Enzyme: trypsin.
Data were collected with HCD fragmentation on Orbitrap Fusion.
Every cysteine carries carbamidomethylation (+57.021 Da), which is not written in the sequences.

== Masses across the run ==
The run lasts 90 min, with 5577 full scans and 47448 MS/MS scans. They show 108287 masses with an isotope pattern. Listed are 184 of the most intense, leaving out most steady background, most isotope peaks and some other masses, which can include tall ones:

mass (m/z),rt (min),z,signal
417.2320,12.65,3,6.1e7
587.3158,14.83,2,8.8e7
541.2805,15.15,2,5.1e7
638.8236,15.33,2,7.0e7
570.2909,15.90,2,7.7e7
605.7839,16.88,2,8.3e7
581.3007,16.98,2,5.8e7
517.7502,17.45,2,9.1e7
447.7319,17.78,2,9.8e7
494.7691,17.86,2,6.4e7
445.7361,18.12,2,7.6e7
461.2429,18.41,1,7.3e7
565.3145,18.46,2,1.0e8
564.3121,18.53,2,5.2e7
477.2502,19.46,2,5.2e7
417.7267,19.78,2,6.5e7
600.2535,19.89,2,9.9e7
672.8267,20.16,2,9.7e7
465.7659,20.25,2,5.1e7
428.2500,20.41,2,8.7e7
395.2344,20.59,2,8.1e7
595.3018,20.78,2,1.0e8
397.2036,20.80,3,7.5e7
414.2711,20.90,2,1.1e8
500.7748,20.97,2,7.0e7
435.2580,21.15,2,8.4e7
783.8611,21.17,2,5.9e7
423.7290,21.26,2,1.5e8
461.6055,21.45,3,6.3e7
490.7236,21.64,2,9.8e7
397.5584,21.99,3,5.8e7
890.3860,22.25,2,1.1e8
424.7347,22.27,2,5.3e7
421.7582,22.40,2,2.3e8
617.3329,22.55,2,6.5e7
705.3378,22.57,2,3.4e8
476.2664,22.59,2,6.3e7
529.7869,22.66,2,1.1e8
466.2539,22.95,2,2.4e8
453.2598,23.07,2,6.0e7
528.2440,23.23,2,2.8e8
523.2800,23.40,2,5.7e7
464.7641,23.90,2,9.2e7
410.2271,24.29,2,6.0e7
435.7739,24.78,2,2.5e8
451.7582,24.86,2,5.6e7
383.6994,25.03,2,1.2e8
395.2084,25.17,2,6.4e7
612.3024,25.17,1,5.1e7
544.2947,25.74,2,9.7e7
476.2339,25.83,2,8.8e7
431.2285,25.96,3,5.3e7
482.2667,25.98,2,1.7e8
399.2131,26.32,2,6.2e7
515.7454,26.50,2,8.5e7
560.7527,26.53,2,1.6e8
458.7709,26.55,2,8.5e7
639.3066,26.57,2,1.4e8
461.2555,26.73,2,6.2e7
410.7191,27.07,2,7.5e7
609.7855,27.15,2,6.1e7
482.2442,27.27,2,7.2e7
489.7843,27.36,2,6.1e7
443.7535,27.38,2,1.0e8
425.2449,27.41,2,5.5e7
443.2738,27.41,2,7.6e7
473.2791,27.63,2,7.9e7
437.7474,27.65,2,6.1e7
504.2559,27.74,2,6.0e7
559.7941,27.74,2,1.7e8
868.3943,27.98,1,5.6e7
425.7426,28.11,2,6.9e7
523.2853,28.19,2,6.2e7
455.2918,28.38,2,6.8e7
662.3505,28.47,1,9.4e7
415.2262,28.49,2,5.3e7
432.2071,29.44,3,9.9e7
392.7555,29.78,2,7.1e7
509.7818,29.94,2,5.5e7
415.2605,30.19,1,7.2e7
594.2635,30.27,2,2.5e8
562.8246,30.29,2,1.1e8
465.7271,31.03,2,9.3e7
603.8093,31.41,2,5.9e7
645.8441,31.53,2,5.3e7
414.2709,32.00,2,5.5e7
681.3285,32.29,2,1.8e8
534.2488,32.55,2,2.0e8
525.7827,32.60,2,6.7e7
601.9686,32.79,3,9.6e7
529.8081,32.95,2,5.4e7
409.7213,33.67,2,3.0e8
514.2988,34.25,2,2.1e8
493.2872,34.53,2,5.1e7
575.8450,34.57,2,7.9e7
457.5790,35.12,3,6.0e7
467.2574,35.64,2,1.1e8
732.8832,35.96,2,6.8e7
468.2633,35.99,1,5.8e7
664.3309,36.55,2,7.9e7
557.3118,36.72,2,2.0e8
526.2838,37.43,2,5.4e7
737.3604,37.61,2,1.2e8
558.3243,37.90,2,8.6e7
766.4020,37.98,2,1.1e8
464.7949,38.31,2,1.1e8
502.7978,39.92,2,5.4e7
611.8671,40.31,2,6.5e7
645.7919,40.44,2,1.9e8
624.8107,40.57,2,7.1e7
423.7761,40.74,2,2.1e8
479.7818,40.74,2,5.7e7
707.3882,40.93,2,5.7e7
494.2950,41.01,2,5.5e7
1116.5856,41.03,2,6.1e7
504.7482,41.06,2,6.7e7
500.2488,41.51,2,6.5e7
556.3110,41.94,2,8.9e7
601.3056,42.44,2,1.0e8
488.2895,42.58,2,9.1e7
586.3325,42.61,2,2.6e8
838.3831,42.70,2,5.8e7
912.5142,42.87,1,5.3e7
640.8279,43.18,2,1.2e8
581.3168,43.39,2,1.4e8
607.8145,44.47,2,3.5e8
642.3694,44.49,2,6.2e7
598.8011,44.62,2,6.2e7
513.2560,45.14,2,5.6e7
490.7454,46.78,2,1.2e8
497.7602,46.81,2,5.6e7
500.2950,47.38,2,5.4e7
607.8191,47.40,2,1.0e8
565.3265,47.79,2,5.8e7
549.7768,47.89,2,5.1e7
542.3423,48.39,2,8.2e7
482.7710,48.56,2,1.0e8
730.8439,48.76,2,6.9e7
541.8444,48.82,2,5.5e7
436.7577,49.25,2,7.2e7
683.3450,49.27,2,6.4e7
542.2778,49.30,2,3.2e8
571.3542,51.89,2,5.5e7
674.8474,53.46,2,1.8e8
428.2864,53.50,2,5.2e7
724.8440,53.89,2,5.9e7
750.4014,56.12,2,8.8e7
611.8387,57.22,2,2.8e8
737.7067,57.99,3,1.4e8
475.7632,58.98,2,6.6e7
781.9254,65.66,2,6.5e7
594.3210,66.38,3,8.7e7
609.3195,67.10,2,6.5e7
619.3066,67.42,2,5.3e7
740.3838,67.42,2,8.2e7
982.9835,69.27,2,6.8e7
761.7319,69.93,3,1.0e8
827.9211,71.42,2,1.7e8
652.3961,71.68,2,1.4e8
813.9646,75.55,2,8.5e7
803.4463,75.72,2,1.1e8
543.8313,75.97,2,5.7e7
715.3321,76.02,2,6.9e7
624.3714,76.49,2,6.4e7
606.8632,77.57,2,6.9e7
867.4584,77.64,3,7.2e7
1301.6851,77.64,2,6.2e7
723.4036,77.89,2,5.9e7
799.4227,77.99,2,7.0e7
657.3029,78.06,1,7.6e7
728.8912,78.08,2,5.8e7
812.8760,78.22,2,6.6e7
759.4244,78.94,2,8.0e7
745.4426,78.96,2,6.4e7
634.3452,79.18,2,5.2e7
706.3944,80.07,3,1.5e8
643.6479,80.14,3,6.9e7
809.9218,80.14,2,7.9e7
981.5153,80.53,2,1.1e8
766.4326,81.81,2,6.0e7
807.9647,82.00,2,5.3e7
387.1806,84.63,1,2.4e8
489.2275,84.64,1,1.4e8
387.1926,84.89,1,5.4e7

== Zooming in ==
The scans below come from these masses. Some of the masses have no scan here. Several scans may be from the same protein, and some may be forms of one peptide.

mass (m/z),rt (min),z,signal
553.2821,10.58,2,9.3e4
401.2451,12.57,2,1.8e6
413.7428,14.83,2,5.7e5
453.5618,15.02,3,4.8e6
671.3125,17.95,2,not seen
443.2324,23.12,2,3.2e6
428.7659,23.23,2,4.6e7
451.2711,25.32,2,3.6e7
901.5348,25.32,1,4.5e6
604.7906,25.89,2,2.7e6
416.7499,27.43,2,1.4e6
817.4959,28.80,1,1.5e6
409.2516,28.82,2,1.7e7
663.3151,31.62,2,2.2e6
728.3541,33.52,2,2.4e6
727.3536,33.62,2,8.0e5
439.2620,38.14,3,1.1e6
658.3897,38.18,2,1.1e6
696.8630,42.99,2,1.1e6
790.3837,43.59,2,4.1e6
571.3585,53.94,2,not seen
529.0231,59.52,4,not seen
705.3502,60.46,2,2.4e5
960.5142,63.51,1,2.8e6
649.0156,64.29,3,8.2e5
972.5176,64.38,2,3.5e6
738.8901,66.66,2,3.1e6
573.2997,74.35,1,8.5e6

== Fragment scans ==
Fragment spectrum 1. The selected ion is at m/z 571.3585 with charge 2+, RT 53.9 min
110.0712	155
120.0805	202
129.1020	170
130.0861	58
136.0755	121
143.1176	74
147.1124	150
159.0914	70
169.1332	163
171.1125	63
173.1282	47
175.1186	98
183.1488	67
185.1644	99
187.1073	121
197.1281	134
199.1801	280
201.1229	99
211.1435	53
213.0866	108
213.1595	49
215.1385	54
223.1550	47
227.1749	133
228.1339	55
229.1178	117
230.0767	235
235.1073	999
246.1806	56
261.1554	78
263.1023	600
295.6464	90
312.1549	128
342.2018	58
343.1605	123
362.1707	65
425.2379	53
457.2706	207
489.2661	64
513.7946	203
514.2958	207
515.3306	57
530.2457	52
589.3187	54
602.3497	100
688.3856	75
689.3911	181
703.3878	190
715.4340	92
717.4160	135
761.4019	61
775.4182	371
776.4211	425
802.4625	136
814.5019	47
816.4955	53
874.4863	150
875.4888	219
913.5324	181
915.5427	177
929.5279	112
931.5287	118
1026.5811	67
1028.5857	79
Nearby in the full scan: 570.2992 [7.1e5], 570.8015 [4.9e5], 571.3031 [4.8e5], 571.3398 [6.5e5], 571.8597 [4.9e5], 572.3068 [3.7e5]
What each peak is: 147.1124 y(1) | 246.1806 y(2) | 913.5324 y(8) | 457.2706 y(8)(2+) | 227.1749 b(2) | 129.1020 y(1)-H2O | 130.0861 y(1)-NH3 | 199.1801 a(2)
Top hit: LIPEELAKVK at M+2 (moderate)

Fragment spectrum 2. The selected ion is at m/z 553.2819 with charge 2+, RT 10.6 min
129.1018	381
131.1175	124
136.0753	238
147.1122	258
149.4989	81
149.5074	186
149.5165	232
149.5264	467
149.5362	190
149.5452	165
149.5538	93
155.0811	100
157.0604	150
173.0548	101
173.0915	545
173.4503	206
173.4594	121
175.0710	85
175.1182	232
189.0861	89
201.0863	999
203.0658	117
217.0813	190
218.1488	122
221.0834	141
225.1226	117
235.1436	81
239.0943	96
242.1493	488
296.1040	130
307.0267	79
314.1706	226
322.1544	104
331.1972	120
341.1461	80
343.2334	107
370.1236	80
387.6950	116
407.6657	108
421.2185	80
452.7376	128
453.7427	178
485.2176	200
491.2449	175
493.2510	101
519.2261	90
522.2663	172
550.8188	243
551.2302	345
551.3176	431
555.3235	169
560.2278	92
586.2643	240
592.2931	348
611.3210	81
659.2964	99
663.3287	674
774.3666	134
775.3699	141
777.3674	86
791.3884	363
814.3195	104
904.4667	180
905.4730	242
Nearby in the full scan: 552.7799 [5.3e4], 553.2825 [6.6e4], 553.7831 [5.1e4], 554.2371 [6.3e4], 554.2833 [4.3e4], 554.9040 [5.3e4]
What each peak is: 147.1122 y(1) | 218.1488 y(2) | 491.2449 y(5) | 592.2931 y(6) | 663.3287 y(7) | 791.3884 y(8) | 904.4667 y(9) | 452.7376 y(9)(2+) | 201.0863 b(2) | 314.1706 b(3) | 129.1018 y(1)-H2O | 774.3666 y(8)-NH3 | 173.0915 a(2) | 775.3699 y(8)-NH3 iso1 | 905.4730 y(9) iso1
Top hit: AELQATGSEAK at M+1 (very strong)

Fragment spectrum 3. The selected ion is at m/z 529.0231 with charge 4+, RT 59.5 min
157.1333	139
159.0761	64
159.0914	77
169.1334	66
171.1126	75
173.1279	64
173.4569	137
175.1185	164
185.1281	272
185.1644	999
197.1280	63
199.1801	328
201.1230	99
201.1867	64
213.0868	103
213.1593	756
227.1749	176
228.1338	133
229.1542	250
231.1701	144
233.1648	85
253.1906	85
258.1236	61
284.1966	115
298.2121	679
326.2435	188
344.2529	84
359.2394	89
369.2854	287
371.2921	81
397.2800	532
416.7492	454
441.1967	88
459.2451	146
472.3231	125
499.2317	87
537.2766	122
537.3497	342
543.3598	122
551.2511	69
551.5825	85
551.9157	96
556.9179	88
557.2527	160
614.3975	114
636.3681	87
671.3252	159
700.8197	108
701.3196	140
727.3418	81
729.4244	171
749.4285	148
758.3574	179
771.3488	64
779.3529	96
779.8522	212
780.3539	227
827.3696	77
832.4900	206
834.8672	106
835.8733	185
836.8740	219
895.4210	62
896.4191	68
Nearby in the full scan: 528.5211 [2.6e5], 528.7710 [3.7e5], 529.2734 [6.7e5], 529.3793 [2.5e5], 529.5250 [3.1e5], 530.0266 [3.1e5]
What each peak is: 175.1185 y(1) | 459.2451 y(3) | 671.3252 y(5) | 758.3574 y(6) | 895.4210 y(7) | 779.3529 y(13)(2+) | 213.1593 b(2) | 326.2435 b(3) | 834.8672 y(14)-NH3(2+) | 185.1644 a(2) | 159.0914 imm W | 779.8522 y(13)(2+) iso1 | 780.3539 y(13)(2+) iso2 | 896.4191 y(7) iso1
Top hit: VLLVQGTGFNWHSPDHFR at M+3 (strong)

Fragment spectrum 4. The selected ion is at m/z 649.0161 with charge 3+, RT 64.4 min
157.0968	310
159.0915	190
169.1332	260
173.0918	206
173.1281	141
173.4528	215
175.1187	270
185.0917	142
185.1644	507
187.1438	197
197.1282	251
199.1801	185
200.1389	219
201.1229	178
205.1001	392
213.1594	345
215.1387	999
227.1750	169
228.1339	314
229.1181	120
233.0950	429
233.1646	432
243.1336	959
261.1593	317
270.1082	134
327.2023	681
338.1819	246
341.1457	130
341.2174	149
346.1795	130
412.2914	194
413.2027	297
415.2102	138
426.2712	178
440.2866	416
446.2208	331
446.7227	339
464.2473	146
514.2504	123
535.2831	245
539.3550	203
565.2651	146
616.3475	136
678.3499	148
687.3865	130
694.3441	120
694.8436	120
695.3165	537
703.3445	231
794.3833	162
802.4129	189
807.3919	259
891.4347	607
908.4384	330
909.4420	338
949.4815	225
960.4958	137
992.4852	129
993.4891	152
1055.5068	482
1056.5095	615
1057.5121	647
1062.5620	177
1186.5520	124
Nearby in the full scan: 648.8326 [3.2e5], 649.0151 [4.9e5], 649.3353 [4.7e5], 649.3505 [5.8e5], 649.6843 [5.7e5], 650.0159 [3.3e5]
What each peak is: 175.1187 y(1) | 464.2473 y(4) | 535.2831 y(5) | 695.3165 y(6) | 794.3833 y(7) | 891.4347 y(8) | 446.2208 y(8)(2+) | 992.4852 y(9) | 213.1594 b(2) | 327.2023 b(3) | 440.2866 b(4) | 539.3550 b(5) | 185.1644 a(2) | 412.2914 a(4) | 341.2174 internal-LNI | 413.2027 internal-PSLD | 514.2504 internal-PSLDT | 446.7227 y(8)(2+) iso1 | 993.4891 y(9) iso1
Top hit: VLNIVPSLDTPVCATSTR at M+2 (very strong)

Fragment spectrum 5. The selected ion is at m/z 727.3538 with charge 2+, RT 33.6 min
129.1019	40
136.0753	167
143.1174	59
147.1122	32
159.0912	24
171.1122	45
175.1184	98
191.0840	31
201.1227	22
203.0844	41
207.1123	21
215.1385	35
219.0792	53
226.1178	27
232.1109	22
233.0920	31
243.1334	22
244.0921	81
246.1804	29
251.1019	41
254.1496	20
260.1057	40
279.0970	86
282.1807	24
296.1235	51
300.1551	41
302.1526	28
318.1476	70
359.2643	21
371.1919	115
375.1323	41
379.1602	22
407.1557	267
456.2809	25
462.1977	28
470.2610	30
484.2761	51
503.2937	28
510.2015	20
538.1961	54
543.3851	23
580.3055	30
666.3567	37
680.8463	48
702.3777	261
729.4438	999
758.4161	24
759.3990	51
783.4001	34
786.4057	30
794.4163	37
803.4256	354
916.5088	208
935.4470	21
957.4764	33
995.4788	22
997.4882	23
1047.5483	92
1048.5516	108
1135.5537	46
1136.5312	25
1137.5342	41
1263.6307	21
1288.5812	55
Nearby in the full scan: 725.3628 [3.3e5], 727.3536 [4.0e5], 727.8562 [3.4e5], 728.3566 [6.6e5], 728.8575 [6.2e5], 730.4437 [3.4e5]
What each peak is: 175.1184 y(1) | 702.3777 y(6) | 803.4256 y(7) | 916.5088 y(8) | 1047.5483 y(9) | 279.0970 b(2) | 407.1557 b(3) | 538.1961 b(4) | 786.4057 y(7)-NH3 | 251.1019 a(2) | 379.1602 a(3) | 510.2015 a(4) | 300.1551 internal-TPT | 375.1323 internal-DQM | 136.0753 imm Y | 1048.5516 y(9) iso1
Top hit: YDQMLTPTETVR (very strong)

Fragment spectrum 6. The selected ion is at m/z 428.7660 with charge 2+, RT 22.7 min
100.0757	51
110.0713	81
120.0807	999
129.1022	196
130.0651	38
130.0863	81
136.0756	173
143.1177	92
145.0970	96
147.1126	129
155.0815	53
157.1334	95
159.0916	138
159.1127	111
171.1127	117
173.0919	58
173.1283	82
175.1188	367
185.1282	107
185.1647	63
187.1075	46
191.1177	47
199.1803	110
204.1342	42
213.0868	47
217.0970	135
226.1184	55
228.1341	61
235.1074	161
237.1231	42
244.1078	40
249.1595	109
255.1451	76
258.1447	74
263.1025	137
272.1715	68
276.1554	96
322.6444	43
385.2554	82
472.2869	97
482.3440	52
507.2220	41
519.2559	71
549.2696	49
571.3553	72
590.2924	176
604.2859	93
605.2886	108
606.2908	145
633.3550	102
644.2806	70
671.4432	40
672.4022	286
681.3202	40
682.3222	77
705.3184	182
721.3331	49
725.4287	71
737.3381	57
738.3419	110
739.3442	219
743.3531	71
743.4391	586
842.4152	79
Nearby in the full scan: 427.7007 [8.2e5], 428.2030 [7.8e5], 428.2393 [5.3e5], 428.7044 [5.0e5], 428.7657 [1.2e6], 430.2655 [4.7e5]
What each peak is: 175.1188 y(1) | 272.1715 y(2) | 472.2869 y(4) | 571.3553 y(5) | 743.4391 y(7) | 255.1451 y(2)-NH3 | 228.1341 y(4)-NH3(2+) | 725.4287 y(7)-H2O
Top hit: ITAVLSPR (weak); else IATVLSPR (weak)
Two adjacent residues could be the other way round.

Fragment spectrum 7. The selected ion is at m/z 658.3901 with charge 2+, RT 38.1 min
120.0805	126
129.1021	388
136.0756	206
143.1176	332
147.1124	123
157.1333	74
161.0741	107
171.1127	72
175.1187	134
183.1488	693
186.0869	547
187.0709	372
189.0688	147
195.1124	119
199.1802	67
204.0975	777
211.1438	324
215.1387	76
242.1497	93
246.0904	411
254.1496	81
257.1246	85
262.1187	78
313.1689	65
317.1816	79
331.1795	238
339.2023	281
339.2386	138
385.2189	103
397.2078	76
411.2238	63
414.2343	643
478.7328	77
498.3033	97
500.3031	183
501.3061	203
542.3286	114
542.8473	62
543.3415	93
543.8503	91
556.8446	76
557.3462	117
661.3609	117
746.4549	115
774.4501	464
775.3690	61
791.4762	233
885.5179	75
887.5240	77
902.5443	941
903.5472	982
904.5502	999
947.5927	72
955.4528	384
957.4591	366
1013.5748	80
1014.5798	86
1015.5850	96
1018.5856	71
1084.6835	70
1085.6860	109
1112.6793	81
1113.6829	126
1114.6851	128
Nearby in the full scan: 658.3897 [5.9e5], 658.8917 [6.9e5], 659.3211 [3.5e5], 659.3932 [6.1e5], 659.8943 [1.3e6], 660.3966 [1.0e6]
What each peak is: 204.0975 y(2) | 317.1816 y(3) | 414.2343 y(4) | 542.3286 y(5) | 385.2189 b(3) | 498.3033 b(4) | 661.3609 b(5) | 774.4501 b(6) | 902.5443 b(7) | 500.3031 b(8)(2+) | 1112.6793 b(9) | 556.8446 b(9)(2+) | 186.0869 y(2)-H2O | 187.0709 y(2)-NH3 | 397.2078 y(4)-NH3 | 885.5179 b(7)-NH3 | 746.4549 a(6) | 1084.6835 a(9) | 339.2023 internal-PIQ | 339.2386 internal-LKP | 136.0756 imm Y | 903.5472 b(7) iso1 | 904.5502 b(7) iso2
Top hit: RVEIYLKPIQG (very strong)

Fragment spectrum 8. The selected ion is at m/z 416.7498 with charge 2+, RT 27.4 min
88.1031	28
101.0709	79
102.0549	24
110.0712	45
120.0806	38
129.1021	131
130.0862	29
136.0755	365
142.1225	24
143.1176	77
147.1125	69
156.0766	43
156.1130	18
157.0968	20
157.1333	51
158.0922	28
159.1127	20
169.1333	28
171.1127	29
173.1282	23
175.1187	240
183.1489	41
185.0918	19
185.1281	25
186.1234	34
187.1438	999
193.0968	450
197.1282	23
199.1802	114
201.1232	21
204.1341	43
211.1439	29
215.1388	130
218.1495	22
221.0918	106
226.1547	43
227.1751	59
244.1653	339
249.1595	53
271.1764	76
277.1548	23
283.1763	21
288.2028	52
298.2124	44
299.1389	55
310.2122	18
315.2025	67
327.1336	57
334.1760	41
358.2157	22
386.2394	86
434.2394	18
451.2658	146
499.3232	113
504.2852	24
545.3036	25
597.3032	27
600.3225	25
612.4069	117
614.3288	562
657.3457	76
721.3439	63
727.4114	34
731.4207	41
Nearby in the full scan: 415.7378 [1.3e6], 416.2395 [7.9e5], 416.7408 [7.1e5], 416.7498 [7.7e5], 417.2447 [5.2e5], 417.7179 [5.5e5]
What each peak is: 147.1125 y(1) | 244.1653 y(2) | 315.2025 y(3) | 386.2394 y(4) | 499.3232 y(5) | 612.4069 y(6) | 221.0918 b(2) | 334.1760 b(3) | 129.1021 y(1)-H2O | 130.0862 y(1)-NH3 | 226.1547 y(2)-H2O | 193.0968 a(2) | 298.2124 internal-LLA | 136.0755 imm Y
Top hit: GYLLAAPK (very strong)

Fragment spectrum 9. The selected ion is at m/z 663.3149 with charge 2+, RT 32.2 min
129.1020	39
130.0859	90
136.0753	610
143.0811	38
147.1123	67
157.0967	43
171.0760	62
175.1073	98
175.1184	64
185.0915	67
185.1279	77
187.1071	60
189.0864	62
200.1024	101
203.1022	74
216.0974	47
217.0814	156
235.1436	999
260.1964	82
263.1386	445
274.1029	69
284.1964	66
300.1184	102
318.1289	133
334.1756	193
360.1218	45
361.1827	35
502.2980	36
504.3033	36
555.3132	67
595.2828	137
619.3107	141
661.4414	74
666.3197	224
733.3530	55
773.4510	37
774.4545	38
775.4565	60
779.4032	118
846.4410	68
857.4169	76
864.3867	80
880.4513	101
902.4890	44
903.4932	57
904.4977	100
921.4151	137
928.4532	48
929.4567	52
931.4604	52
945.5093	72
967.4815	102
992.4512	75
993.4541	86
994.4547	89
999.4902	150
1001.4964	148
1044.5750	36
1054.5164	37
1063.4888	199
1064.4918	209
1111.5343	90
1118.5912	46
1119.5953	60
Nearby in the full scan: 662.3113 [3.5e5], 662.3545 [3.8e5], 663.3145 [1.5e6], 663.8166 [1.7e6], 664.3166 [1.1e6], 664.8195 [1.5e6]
What each peak is: 147.1123 y(1) | 260.1964 y(2) | 619.3107 y(5) | 733.3530 y(6) | 864.3867 y(7) | 921.4151 y(8) | 992.4512 y(9) | 1063.4888 y(10) | 263.1386 b(2) | 334.1756 b(3) | 129.1020 y(1)-H2O | 130.0859 y(1)-NH3 | 555.3132 y(5)-CH4SO | 857.4169 y(8)-CH4SO | 928.4532 y(9)-CH4SO | 999.4902 y(10)-CH4SO | 235.1436 a(2) | 143.0811 internal-AA | 200.1024 internal-AAG | 360.1218 internal-PM(ox)D | 136.0753 imm Y | 929.4567 y(9)-CH4SO iso1 | 993.4541 y(9) iso1 | 994.4547 y(9) iso2 | 1064.4918 y(10) iso1
Top hit: YVAAGMNPM(ox)DLK (very strong)

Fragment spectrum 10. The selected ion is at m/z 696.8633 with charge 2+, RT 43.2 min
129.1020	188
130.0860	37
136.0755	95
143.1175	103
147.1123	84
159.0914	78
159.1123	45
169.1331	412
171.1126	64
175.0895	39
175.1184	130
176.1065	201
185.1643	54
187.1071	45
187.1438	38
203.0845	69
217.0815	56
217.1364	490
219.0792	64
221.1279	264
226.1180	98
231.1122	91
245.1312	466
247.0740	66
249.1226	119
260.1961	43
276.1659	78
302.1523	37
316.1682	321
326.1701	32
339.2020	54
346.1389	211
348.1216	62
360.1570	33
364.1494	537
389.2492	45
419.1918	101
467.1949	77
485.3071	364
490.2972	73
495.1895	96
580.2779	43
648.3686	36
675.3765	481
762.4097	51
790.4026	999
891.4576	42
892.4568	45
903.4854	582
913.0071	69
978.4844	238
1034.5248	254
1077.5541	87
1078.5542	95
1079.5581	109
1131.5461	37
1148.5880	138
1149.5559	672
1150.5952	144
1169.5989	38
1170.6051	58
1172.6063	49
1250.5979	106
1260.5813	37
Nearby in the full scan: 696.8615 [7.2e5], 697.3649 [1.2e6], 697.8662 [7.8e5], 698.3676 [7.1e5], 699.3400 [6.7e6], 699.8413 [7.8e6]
What each peak is: 147.1123 y(1) | 260.1961 y(2) | 485.3071 y(4) | 648.3686 y(5) | 762.4097 y(6) | 891.4576 y(7) | 978.4844 y(8) | 1077.5541 y(9) | 1148.5880 y(10) | 245.1312 b(2) | 316.1682 b(3) | 129.1020 y(1)-H2O | 130.0860 y(1)-NH3 | 217.1364 a(2) | 302.1523 internal-MAV | 339.2020 internal-PQL | 136.0755 imm Y | 892.4568 y(7) iso1 | 1078.5542 y(9) iso1 | 1079.5581 y(9) iso2
Top hit: LMAVSENYPQLK (very strong)

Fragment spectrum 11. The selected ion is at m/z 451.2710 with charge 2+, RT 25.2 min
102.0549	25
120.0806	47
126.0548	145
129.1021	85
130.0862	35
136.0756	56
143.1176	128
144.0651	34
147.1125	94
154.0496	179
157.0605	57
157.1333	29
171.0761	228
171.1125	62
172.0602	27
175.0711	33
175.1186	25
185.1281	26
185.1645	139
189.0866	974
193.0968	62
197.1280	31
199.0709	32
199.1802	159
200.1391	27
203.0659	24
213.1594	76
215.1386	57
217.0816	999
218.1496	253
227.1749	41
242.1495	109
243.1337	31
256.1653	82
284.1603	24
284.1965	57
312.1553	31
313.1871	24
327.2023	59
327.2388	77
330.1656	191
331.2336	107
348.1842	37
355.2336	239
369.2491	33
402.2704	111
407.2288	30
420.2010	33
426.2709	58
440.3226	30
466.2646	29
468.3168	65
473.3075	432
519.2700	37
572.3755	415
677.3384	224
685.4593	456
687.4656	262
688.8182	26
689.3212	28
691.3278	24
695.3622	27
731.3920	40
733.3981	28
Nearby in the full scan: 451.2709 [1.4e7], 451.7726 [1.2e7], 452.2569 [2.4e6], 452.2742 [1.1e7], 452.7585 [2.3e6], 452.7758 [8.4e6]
What each peak is: 147.1125 y(1) | 218.1496 y(2) | 331.2336 y(3) | 402.2704 y(4) | 473.3075 y(5) | 572.3755 y(6) | 685.4593 y(7) | 217.0816 b(2) | 330.1656 b(3) | 129.1021 y(1)-H2O | 130.0862 y(1)-NH3 | 200.1391 y(2)-H2O | 199.0709 b(2)-H2O | 312.1553 b(3)-H2O | 189.0866 a(2) | 143.1176 internal-VA-CO | 157.1333 internal-AI-CO | 171.1125 internal-VA | 185.1281 internal-AI | 185.1645 internal-LV-CO | 213.1594 internal-LV | 215.1386 internal-EL-CO | 242.1495 internal-VAA | 243.1337 internal-EL | 256.1653 internal-AAI | 284.1965 internal-LVA | 327.2023 internal-AAIA | 355.2336 internal-LVAA | 102.0549 imm E
Top hit: SELVAAIAK (very strong)

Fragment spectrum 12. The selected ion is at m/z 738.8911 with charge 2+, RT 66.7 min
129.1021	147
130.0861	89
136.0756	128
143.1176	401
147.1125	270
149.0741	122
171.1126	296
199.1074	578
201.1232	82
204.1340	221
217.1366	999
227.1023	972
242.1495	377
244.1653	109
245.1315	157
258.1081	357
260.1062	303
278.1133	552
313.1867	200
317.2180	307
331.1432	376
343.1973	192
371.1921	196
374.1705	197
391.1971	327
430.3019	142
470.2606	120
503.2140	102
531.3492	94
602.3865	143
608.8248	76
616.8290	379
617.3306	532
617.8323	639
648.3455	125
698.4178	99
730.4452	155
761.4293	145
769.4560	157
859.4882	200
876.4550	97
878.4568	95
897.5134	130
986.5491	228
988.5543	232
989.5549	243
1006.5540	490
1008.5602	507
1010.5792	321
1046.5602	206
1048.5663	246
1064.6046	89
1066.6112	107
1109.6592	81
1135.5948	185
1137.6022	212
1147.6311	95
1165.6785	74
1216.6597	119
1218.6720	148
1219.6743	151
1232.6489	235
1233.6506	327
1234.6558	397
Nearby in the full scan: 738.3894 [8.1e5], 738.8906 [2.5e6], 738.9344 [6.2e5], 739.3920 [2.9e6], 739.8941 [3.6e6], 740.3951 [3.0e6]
What each peak is: 147.1125 y(1) | 317.2180 y(3) | 430.3019 y(4) | 531.3492 y(5) | 602.3865 y(6) | 730.4452 y(7) | 859.4882 y(8) | 1006.5540 y(9) | 1135.5948 y(10) | 1232.6489 y(11) | 616.8290 y(11)(2+) | 245.1315 b(2) | 129.1021 y(1)-H2O | 130.0861 y(1)-NH3 | 988.5543 y(9)-H2O | 217.1366 a(2) | 343.1973 internal-ATLG | 374.1705 internal-PEF | 503.2140 internal-PEFE | 617.3306 y(11)(2+) iso1 | 617.8323 y(11)(2+) iso2 | 989.5549 y(9)-H2O iso1 | 1233.6506 y(11) iso1 | 1234.6558 y(11) iso2
Top hit: MLPEFEQATLGLK (very strong)
Probably co-isolated: MQAVGLDLPFQTR, 2+, precursor 738.39. Ions: 260.1062 b(2) | 331.1432 b(3) | 648.3455 y(5) | 761.4293 y(6) | 876.4550 y(7) | 1046.5602 y(9) | 1216.6597 y(11)

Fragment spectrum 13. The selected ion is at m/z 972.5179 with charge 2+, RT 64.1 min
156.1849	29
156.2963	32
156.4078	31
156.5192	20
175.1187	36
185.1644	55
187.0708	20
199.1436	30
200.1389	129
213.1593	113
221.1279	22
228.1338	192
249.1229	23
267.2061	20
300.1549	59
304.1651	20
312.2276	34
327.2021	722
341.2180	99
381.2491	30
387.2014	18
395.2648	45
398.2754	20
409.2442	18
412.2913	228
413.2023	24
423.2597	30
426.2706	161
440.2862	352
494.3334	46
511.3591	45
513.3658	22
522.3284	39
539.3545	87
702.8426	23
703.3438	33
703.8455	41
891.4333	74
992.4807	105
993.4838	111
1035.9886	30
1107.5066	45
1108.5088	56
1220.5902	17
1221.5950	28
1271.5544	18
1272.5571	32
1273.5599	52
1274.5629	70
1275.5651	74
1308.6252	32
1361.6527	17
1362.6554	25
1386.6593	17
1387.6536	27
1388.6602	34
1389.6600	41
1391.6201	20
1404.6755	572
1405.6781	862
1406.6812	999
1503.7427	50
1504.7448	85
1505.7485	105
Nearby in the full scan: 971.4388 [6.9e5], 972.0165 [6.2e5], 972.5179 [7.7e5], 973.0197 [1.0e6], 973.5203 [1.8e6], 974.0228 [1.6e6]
What each peak is: 175.1187 y(1) | 891.4333 y(8) | 992.4807 y(9) | 1107.5066 y(10) | 1220.5902 y(11) | 1404.6755 y(13) | 702.8426 y(13)(2+) | 1503.7427 y(14) | 213.1593 b(2) | 327.2021 b(3) | 440.2862 b(4) | 539.3545 b(5) | 1386.6593 y(13)-H2O | 1387.6536 y(13)-NH3 | 423.2597 b(4)-NH3 | 522.3284 b(5)-NH3 | 185.1644 a(2) | 412.2913 a(4) | 511.3591 a(5) | 341.2180 internal-LNI | 413.2023 internal-PSLD | 703.3438 y(13)(2+) iso1 | 703.8455 y(13)(2+) iso2 | 993.4838 y(9) iso1 | 1108.5088 y(10) iso1 | 1221.5950 y(11) iso1 | 1388.6602 y(13)-NH3 iso1 | 1389.6600 y(13)-NH3 iso2 | 1405.6781 y(13) iso1 | 1406.6812 y(13) iso2 | 1504.7448 y(14) iso1 | 1505.7485 y(14) iso2
Top hit: VLNIVPSLDTPVCATSTR at M+1 (very strong)

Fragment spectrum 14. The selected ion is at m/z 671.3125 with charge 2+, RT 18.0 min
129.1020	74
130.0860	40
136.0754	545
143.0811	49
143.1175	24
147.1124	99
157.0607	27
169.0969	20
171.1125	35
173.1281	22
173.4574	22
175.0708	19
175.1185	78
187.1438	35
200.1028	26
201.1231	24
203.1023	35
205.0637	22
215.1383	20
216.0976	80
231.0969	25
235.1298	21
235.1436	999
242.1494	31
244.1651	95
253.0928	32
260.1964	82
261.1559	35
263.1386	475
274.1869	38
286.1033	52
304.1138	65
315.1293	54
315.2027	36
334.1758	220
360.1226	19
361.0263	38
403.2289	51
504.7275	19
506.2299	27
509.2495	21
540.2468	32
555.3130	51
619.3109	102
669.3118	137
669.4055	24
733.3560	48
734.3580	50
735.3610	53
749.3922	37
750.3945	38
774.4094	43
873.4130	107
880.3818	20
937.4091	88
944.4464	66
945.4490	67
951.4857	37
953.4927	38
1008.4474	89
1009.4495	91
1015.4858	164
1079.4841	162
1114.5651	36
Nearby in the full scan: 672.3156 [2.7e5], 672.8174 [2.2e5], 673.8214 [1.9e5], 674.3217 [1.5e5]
Relative to scan 9, the neutral mass is about 16.00 Da heavier. The peaks in common include that scan's b(2), b(3), y(1), y(2), y(5) and y(6). Moved by the same mass: that scan's y(7) to 880.3818, y(8) to 937.4091, y(9) to 1008.4474, y(10) to 1079.4841.
What each peak is: 147.1124 y(1) | 260.1964 y(2) | 619.3109 y(5) | 733.3560 y(6) | 880.3818 y(7) | 937.4091 y(8) | 1008.4474 y(9) | 504.7275 y(9)(2+) | 1079.4841 y(10) | 540.2468 y(10)(2+) | 263.1386 b(2) | 334.1758 b(3) | 129.1020 y(1)-H2O | 130.0860 y(1)-NH3 | 555.3130 y(5)-CH4SO | 873.4130 y(8)-CH4SO | 944.4464 y(9)-CH4SO | 1015.4858 y(10)-CH4SO | 235.1436 a(2) | 143.0811 internal-AA | 143.1175 internal-VA-CO | 171.1125 internal-VA | 200.1028 internal-AAG | 205.0637 internal-GM(ox) | 242.1494 internal-VAA | 360.1226 internal-PM(ox)D | 136.0754 imm Y | 945.4490 y(9)-CH4SO iso1 | 1009.4495 y(9) iso1
Top hit: YVAAGM(ox)NPM(ox)DLK (very strong)

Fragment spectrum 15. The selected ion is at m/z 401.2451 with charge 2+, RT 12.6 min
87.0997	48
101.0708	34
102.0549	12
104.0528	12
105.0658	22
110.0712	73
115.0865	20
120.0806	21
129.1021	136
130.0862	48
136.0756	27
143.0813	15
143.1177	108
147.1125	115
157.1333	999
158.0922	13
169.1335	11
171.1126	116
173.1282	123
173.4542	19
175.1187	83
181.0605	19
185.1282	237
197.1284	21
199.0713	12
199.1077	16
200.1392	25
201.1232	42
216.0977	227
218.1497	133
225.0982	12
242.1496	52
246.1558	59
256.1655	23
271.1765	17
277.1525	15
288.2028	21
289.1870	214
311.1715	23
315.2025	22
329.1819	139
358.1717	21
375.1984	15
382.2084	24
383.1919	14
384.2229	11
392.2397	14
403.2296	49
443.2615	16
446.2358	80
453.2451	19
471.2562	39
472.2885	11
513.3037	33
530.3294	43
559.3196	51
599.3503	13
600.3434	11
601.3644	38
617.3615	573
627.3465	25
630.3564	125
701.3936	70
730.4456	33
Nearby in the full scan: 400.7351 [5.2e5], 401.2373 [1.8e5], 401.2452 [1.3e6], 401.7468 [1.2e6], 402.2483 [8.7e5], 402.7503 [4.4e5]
What each peak is: 147.1125 y(1) | 218.1497 y(2) | 289.1870 y(3) | 530.3294 y(5) | 617.3615 y(6) | 730.4456 y(7) | 185.1282 b(2) | 513.3037 b(5) | 129.1021 y(1)-H2O | 130.0862 y(1)-NH3 | 200.1392 y(2)-H2O | 201.1232 y(2)-NH3 | 271.1765 y(3)-H2O | 599.3503 y(6)-H2O | 382.2084 b(4)-H2O | 383.1919 b(4)-NH3 | 157.1333 a(2) | 392.2397 p-H2O(2+) | 115.0865 internal-AA-CO | 143.0813 internal-AA | 216.0977 internal-SQ | 242.1496 internal-QI | 256.1655 internal-IAA | 311.1715 internal-LSQ-H2O | 329.1819 internal-LSQ | 384.2229 internal-QIAA | 101.0708 imm Q
Top hit: ALSQIAAK (very strong)

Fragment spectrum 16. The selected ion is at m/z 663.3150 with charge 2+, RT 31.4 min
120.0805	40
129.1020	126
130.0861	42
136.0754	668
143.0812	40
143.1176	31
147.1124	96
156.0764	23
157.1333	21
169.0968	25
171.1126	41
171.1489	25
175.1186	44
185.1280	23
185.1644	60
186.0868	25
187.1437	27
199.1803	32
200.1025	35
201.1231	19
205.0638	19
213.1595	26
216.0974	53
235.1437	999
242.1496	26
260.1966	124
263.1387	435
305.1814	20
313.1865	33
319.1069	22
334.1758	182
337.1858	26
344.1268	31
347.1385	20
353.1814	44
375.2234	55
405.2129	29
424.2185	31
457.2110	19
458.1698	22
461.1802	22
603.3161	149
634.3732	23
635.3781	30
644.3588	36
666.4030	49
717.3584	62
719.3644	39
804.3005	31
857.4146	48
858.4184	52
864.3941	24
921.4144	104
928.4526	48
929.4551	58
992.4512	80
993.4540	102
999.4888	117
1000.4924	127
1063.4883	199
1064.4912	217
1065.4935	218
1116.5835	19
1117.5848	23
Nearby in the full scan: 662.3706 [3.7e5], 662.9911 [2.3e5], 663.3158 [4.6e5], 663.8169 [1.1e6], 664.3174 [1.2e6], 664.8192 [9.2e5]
Same precursor as scan 9. A modification may sit on another residue here, which would move the fragments between the two sites. Recurring here: scan 9's b(2), b(3), y(1), y(2), y(7), y(8), y(9) and y(10).
What each peak is: 147.1124 y(1) | 260.1966 y(2) | 375.2234 y(3) | 603.3161 y(5) | 717.3584 y(6) | 864.3941 y(7) | 921.4144 y(8) | 992.4512 y(9) | 1063.4883 y(10) | 263.1387 b(2) | 334.1758 b(3) | 405.2129 b(4) | 129.1020 y(1)-H2O | 130.0861 y(1)-NH3 | 857.4146 y(8)-CH4SO | 928.4526 y(9)-CH4SO | 999.4888 y(10)-CH4SO | 235.1437 a(2) | 143.0812 internal-AA | 143.1176 internal-VA-CO | 171.1126 internal-VA | 200.1025 internal-AAG | 205.0638 internal-GM(ox) | 242.1496 internal-VAA | 319.1069 internal-GM(ox)N | 344.1268 internal-PMD | 347.1385 internal-AAGM(ox) | 457.2110 internal-PMDL | 458.1698 internal-NPMD | 136.0754 imm Y | 858.4184 y(8)-CH4SO iso1 | 1000.4924 y(10)-CH4SO iso1 | 1064.4912 y(10) iso1 | 1065.4935 y(10) iso2
Top hit: YVAAGM(ox)NPMDLK (very strong)

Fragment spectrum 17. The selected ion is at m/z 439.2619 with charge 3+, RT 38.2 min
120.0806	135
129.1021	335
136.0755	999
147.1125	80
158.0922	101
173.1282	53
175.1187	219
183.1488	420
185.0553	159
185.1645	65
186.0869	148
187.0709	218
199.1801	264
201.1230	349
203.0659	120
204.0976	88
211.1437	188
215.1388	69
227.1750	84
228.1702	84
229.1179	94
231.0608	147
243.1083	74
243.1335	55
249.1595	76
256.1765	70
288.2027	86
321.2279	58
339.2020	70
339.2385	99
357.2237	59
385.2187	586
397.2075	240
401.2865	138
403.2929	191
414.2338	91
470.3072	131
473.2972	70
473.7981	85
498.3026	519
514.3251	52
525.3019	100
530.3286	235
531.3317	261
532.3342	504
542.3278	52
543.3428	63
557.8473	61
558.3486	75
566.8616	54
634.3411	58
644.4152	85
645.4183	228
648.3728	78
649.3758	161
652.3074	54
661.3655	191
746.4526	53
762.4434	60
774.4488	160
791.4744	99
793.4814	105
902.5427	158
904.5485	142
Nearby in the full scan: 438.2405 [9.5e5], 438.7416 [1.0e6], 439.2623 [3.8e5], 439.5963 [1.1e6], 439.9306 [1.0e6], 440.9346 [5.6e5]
Same neutral mass as scan 7, at another charge and at about the same time. Shared peaks include that scan's b(3), b(4), b(5), b(6), b(7), y(2), y(4) and y(5).
What each peak is: 204.0976 y(2) | 414.2338 y(4) | 542.3278 y(5) | 256.1765 b(2) | 385.2187 b(3) | 498.3026 b(4) | 661.3655 b(5) | 774.4488 b(6) | 902.5427 b(7) | 186.0869 y(2)-H2O | 187.0709 y(2)-NH3 | 397.2075 y(4)-NH3 | 525.3019 y(5)-NH3 | 120.0806 b(2)-NH3(2+) | 357.2237 a(3) | 470.3072 a(4) | 746.4526 a(6) | 339.2020 internal-PIQ | 339.2385 internal-LKP | 136.0755 imm Y
Top hit: RVEIYLKPIQG (very strong)

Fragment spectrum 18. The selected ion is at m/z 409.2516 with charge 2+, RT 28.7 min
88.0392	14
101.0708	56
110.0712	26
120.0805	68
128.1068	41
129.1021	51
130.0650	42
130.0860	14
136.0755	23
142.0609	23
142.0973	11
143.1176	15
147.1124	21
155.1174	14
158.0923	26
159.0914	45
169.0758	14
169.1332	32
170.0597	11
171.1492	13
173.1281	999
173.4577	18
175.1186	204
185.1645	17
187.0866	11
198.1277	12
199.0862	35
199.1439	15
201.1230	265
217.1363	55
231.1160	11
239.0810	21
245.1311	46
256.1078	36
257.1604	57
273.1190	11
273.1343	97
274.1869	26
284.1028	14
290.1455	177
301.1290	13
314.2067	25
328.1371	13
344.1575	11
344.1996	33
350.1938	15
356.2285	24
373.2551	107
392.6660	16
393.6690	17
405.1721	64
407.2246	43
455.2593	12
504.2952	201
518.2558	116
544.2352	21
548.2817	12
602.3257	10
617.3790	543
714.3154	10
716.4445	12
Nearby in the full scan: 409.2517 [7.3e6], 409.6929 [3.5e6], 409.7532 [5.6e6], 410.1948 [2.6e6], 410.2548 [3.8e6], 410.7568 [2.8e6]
What each peak is: 175.1186 y(1) | 274.1869 y(2) | 373.2551 y(3) | 504.2952 y(4) | 617.3790 y(5) | 716.4445 y(6) | 201.1230 b(2) | 314.2067 b(3) | 158.0923 y(1)-NH3 | 257.1604 y(2)-NH3 | 356.2285 y(3)-NH3 | 173.1281 a(2) | 171.1492 internal-VV-CO | 199.1439 internal-VV | 217.1363 internal-LM-CO | 231.1160 internal-MV | 245.1311 internal-LM | 344.1996 internal-VLM
Top hit: TVLMVVR (very strong)

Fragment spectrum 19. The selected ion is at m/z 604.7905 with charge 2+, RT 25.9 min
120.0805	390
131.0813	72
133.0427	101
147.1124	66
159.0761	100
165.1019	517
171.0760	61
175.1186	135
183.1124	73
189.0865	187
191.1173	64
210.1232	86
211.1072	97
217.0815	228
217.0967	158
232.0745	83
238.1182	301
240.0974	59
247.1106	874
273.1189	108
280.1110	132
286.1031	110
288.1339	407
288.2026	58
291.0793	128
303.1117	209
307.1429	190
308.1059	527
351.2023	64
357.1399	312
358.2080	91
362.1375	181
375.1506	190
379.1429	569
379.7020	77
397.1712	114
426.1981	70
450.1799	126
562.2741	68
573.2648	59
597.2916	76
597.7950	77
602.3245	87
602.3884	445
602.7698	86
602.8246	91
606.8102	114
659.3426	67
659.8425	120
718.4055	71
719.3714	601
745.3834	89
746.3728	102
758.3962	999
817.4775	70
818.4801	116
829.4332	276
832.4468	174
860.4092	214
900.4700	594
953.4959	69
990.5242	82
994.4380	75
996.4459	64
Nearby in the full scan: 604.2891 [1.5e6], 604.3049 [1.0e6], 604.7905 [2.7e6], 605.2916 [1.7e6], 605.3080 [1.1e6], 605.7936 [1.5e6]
What each peak is: 175.1186 y(1) | 562.2741 y(4) | 758.3962 y(6) | 379.7020 y(6)(2+) | 829.4332 y(7) | 900.4700 y(8) | 308.1059 b(2) | 379.1429 b(3) | 450.1799 b(4) | 280.1110 a(2) | 303.1117 internal-CAA | 120.0805 imm F | 133.0427 imm C(cam)
Top hit: FCAAPVQVCR at M+1 (very strong)

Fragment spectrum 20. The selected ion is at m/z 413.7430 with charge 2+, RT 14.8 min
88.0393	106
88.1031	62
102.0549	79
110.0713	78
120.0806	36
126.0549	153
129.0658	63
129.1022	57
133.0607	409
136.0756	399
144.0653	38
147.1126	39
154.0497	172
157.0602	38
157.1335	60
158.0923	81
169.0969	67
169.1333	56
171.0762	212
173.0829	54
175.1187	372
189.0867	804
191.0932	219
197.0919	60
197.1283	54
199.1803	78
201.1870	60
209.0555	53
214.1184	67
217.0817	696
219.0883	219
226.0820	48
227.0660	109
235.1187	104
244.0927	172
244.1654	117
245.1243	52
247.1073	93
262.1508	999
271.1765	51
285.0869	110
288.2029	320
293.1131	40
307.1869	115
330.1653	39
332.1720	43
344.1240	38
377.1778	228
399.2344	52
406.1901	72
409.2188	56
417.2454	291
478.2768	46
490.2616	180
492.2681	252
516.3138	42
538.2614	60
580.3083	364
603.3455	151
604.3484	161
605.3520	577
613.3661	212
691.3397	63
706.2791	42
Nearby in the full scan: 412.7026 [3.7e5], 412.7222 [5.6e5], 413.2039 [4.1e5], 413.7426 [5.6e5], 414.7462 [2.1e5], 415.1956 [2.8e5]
What each peak is: 175.1187 y(1) | 417.2454 y(3) | 516.3138 y(4) | 613.3661 y(5) | 307.1869 y(5)(2+) | 214.1184 b(2) | 158.0923 y(1)-NH3 | 399.2344 y(3)-H2O | 197.0919 b(2)-NH3 | 102.0549 imm E
Top hit: VNPVLER (moderate); else VNPVELR (very weak)
Two adjacent residues could be the other way round.

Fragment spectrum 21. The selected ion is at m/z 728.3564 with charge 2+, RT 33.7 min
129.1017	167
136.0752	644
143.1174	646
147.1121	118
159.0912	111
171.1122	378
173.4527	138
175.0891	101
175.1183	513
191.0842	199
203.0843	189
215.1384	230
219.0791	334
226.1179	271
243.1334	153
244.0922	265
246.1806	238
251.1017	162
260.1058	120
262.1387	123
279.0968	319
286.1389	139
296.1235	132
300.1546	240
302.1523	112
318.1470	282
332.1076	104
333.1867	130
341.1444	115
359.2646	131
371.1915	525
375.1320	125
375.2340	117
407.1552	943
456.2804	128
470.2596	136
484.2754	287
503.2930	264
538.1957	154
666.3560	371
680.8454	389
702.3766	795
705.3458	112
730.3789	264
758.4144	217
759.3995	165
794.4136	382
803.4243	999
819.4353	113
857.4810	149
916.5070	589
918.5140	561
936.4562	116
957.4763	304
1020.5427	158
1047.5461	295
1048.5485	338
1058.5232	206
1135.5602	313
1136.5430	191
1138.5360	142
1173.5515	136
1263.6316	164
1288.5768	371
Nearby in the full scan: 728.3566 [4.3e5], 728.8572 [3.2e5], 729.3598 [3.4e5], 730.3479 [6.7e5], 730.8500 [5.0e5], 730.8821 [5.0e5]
What each peak is: 175.1183 y(1) | 375.2340 y(3) | 702.3766 y(6) | 803.4243 y(7) | 916.5070 y(8) | 1047.5461 y(9) | 279.0968 b(2) | 407.1552 b(3) | 538.1957 b(4) | 251.1017 a(2) | 300.1546 internal-TPT | 375.1320 internal-DQM | 136.0752 imm Y | 1048.5485 y(9) iso1
Top hit: YDQMLTPTETVR at M+2 (very strong)

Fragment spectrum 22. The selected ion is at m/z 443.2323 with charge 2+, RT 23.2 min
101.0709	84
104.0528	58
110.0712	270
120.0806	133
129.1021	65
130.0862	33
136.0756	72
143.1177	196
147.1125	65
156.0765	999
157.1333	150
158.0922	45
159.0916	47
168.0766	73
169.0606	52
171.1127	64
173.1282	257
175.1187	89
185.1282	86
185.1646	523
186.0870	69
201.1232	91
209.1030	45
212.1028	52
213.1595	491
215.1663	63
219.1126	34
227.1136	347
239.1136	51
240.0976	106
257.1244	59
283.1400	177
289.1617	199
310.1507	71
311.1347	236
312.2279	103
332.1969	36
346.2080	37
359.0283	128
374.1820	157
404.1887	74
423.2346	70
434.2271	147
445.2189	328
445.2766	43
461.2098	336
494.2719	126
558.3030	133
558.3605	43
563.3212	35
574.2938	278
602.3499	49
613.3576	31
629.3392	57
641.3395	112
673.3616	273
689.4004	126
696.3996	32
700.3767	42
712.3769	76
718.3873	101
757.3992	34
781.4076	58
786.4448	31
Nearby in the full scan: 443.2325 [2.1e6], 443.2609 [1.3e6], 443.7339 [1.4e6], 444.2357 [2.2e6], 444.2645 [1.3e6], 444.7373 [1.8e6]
What each peak is: 156.0765 y(1) | 227.1136 y(2) | 374.1820 y(3) | 445.2189 y(4) | 558.3030 y(5) | 629.3392 y(6) | 700.3767 y(7) | 757.3992 y(8) | 186.0870 b(2) | 257.1244 b(3) | 209.1030 y(2)-H2O | 168.0766 b(2)-H2O | 169.0606 b(2)-NH3 | 239.1136 b(3)-H2O | 240.0976 b(3)-NH3 | 310.1507 b(4)-H2O | 311.1347 b(4)-NH3 | 423.2346 b(5)-H2O | 494.2719 b(6)-H2O | 641.3395 b(7)-H2O | 712.3769 b(8)-H2O | 101.0709 a(1) | 158.0922 a(2) | 434.2271 p-H2O(2+) | 157.1333 internal-AL-CO | 185.1282 internal-AL | 219.1126 internal-AF | 332.1969 internal-LAF | 110.0712 imm H | 120.0806 imm F
Top hit: QGAALAFAH (very strong)

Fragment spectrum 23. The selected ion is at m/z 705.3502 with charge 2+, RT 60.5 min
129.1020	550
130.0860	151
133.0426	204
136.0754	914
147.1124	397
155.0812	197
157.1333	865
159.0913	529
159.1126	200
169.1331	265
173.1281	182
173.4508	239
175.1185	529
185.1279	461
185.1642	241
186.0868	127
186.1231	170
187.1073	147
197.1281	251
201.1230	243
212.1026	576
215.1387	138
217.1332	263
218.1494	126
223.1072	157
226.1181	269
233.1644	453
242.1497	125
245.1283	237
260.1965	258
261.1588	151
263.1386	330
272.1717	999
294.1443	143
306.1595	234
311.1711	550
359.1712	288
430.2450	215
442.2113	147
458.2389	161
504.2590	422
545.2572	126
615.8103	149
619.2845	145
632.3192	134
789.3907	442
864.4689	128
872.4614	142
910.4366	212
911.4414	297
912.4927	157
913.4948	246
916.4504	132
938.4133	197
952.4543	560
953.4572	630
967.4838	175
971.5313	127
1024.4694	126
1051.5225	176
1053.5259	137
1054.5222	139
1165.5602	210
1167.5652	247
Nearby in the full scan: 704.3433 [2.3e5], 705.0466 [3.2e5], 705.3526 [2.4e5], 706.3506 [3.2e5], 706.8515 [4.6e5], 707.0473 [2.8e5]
What each peak is: 175.1185 y(1) | 504.2590 y(4) | 619.2845 y(5) | 789.3907 y(7) | 952.4543 y(8) | 1051.5225 y(9) | 1165.5602 y(10) | 245.1283 b(2) | 359.1712 b(3) | 458.2389 b(4) | 217.1332 a(2) | 430.2450 a(4) | 311.1711 internal-PNV | 136.0754 imm Y | 953.4572 y(8) iso1
Top hit: FPNVYGIDMPTR (very strong)

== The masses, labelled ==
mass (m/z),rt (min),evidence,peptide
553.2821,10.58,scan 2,AELQATGSEAK at M+1
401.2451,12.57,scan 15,ALSQIAAK
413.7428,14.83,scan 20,VNPVLER (uncertain)
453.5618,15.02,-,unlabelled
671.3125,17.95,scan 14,YVAAGM(ox)NPM(ox)DLK
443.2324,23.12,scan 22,QGAALAFAH
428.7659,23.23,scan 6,ITAVLSPR (only a guess)
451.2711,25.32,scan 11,SELVAAIAK
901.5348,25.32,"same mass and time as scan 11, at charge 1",SELVAAIAK
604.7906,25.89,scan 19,FCAAPVQVCR at M+1
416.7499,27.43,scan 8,GYLLAAPK
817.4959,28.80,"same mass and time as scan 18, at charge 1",TVLMVVR
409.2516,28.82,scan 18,TVLMVVR
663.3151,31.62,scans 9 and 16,YVAAGM(ox)NPMDLK
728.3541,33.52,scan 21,YDQMLTPTETVR at M+2
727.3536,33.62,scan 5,YDQMLTPTETVR
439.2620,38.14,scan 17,RVEIYLKPIQG
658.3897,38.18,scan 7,RVEIYLKPIQG
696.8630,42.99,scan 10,LMAVSENYPQLK
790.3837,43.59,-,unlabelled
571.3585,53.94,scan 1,LIPEELAKVK at M+2 (uncertain)
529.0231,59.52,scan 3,VLLVQGTGFNWHSPDHFR at M+3
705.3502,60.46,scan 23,FPNVYGIDMPTR
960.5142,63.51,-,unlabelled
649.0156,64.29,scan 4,VLNIVPSLDTPVCATSTR at M+2
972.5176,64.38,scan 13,VLNIVPSLDTPVCATSTR at M+1
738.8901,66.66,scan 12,MLPEFEQATLGLK
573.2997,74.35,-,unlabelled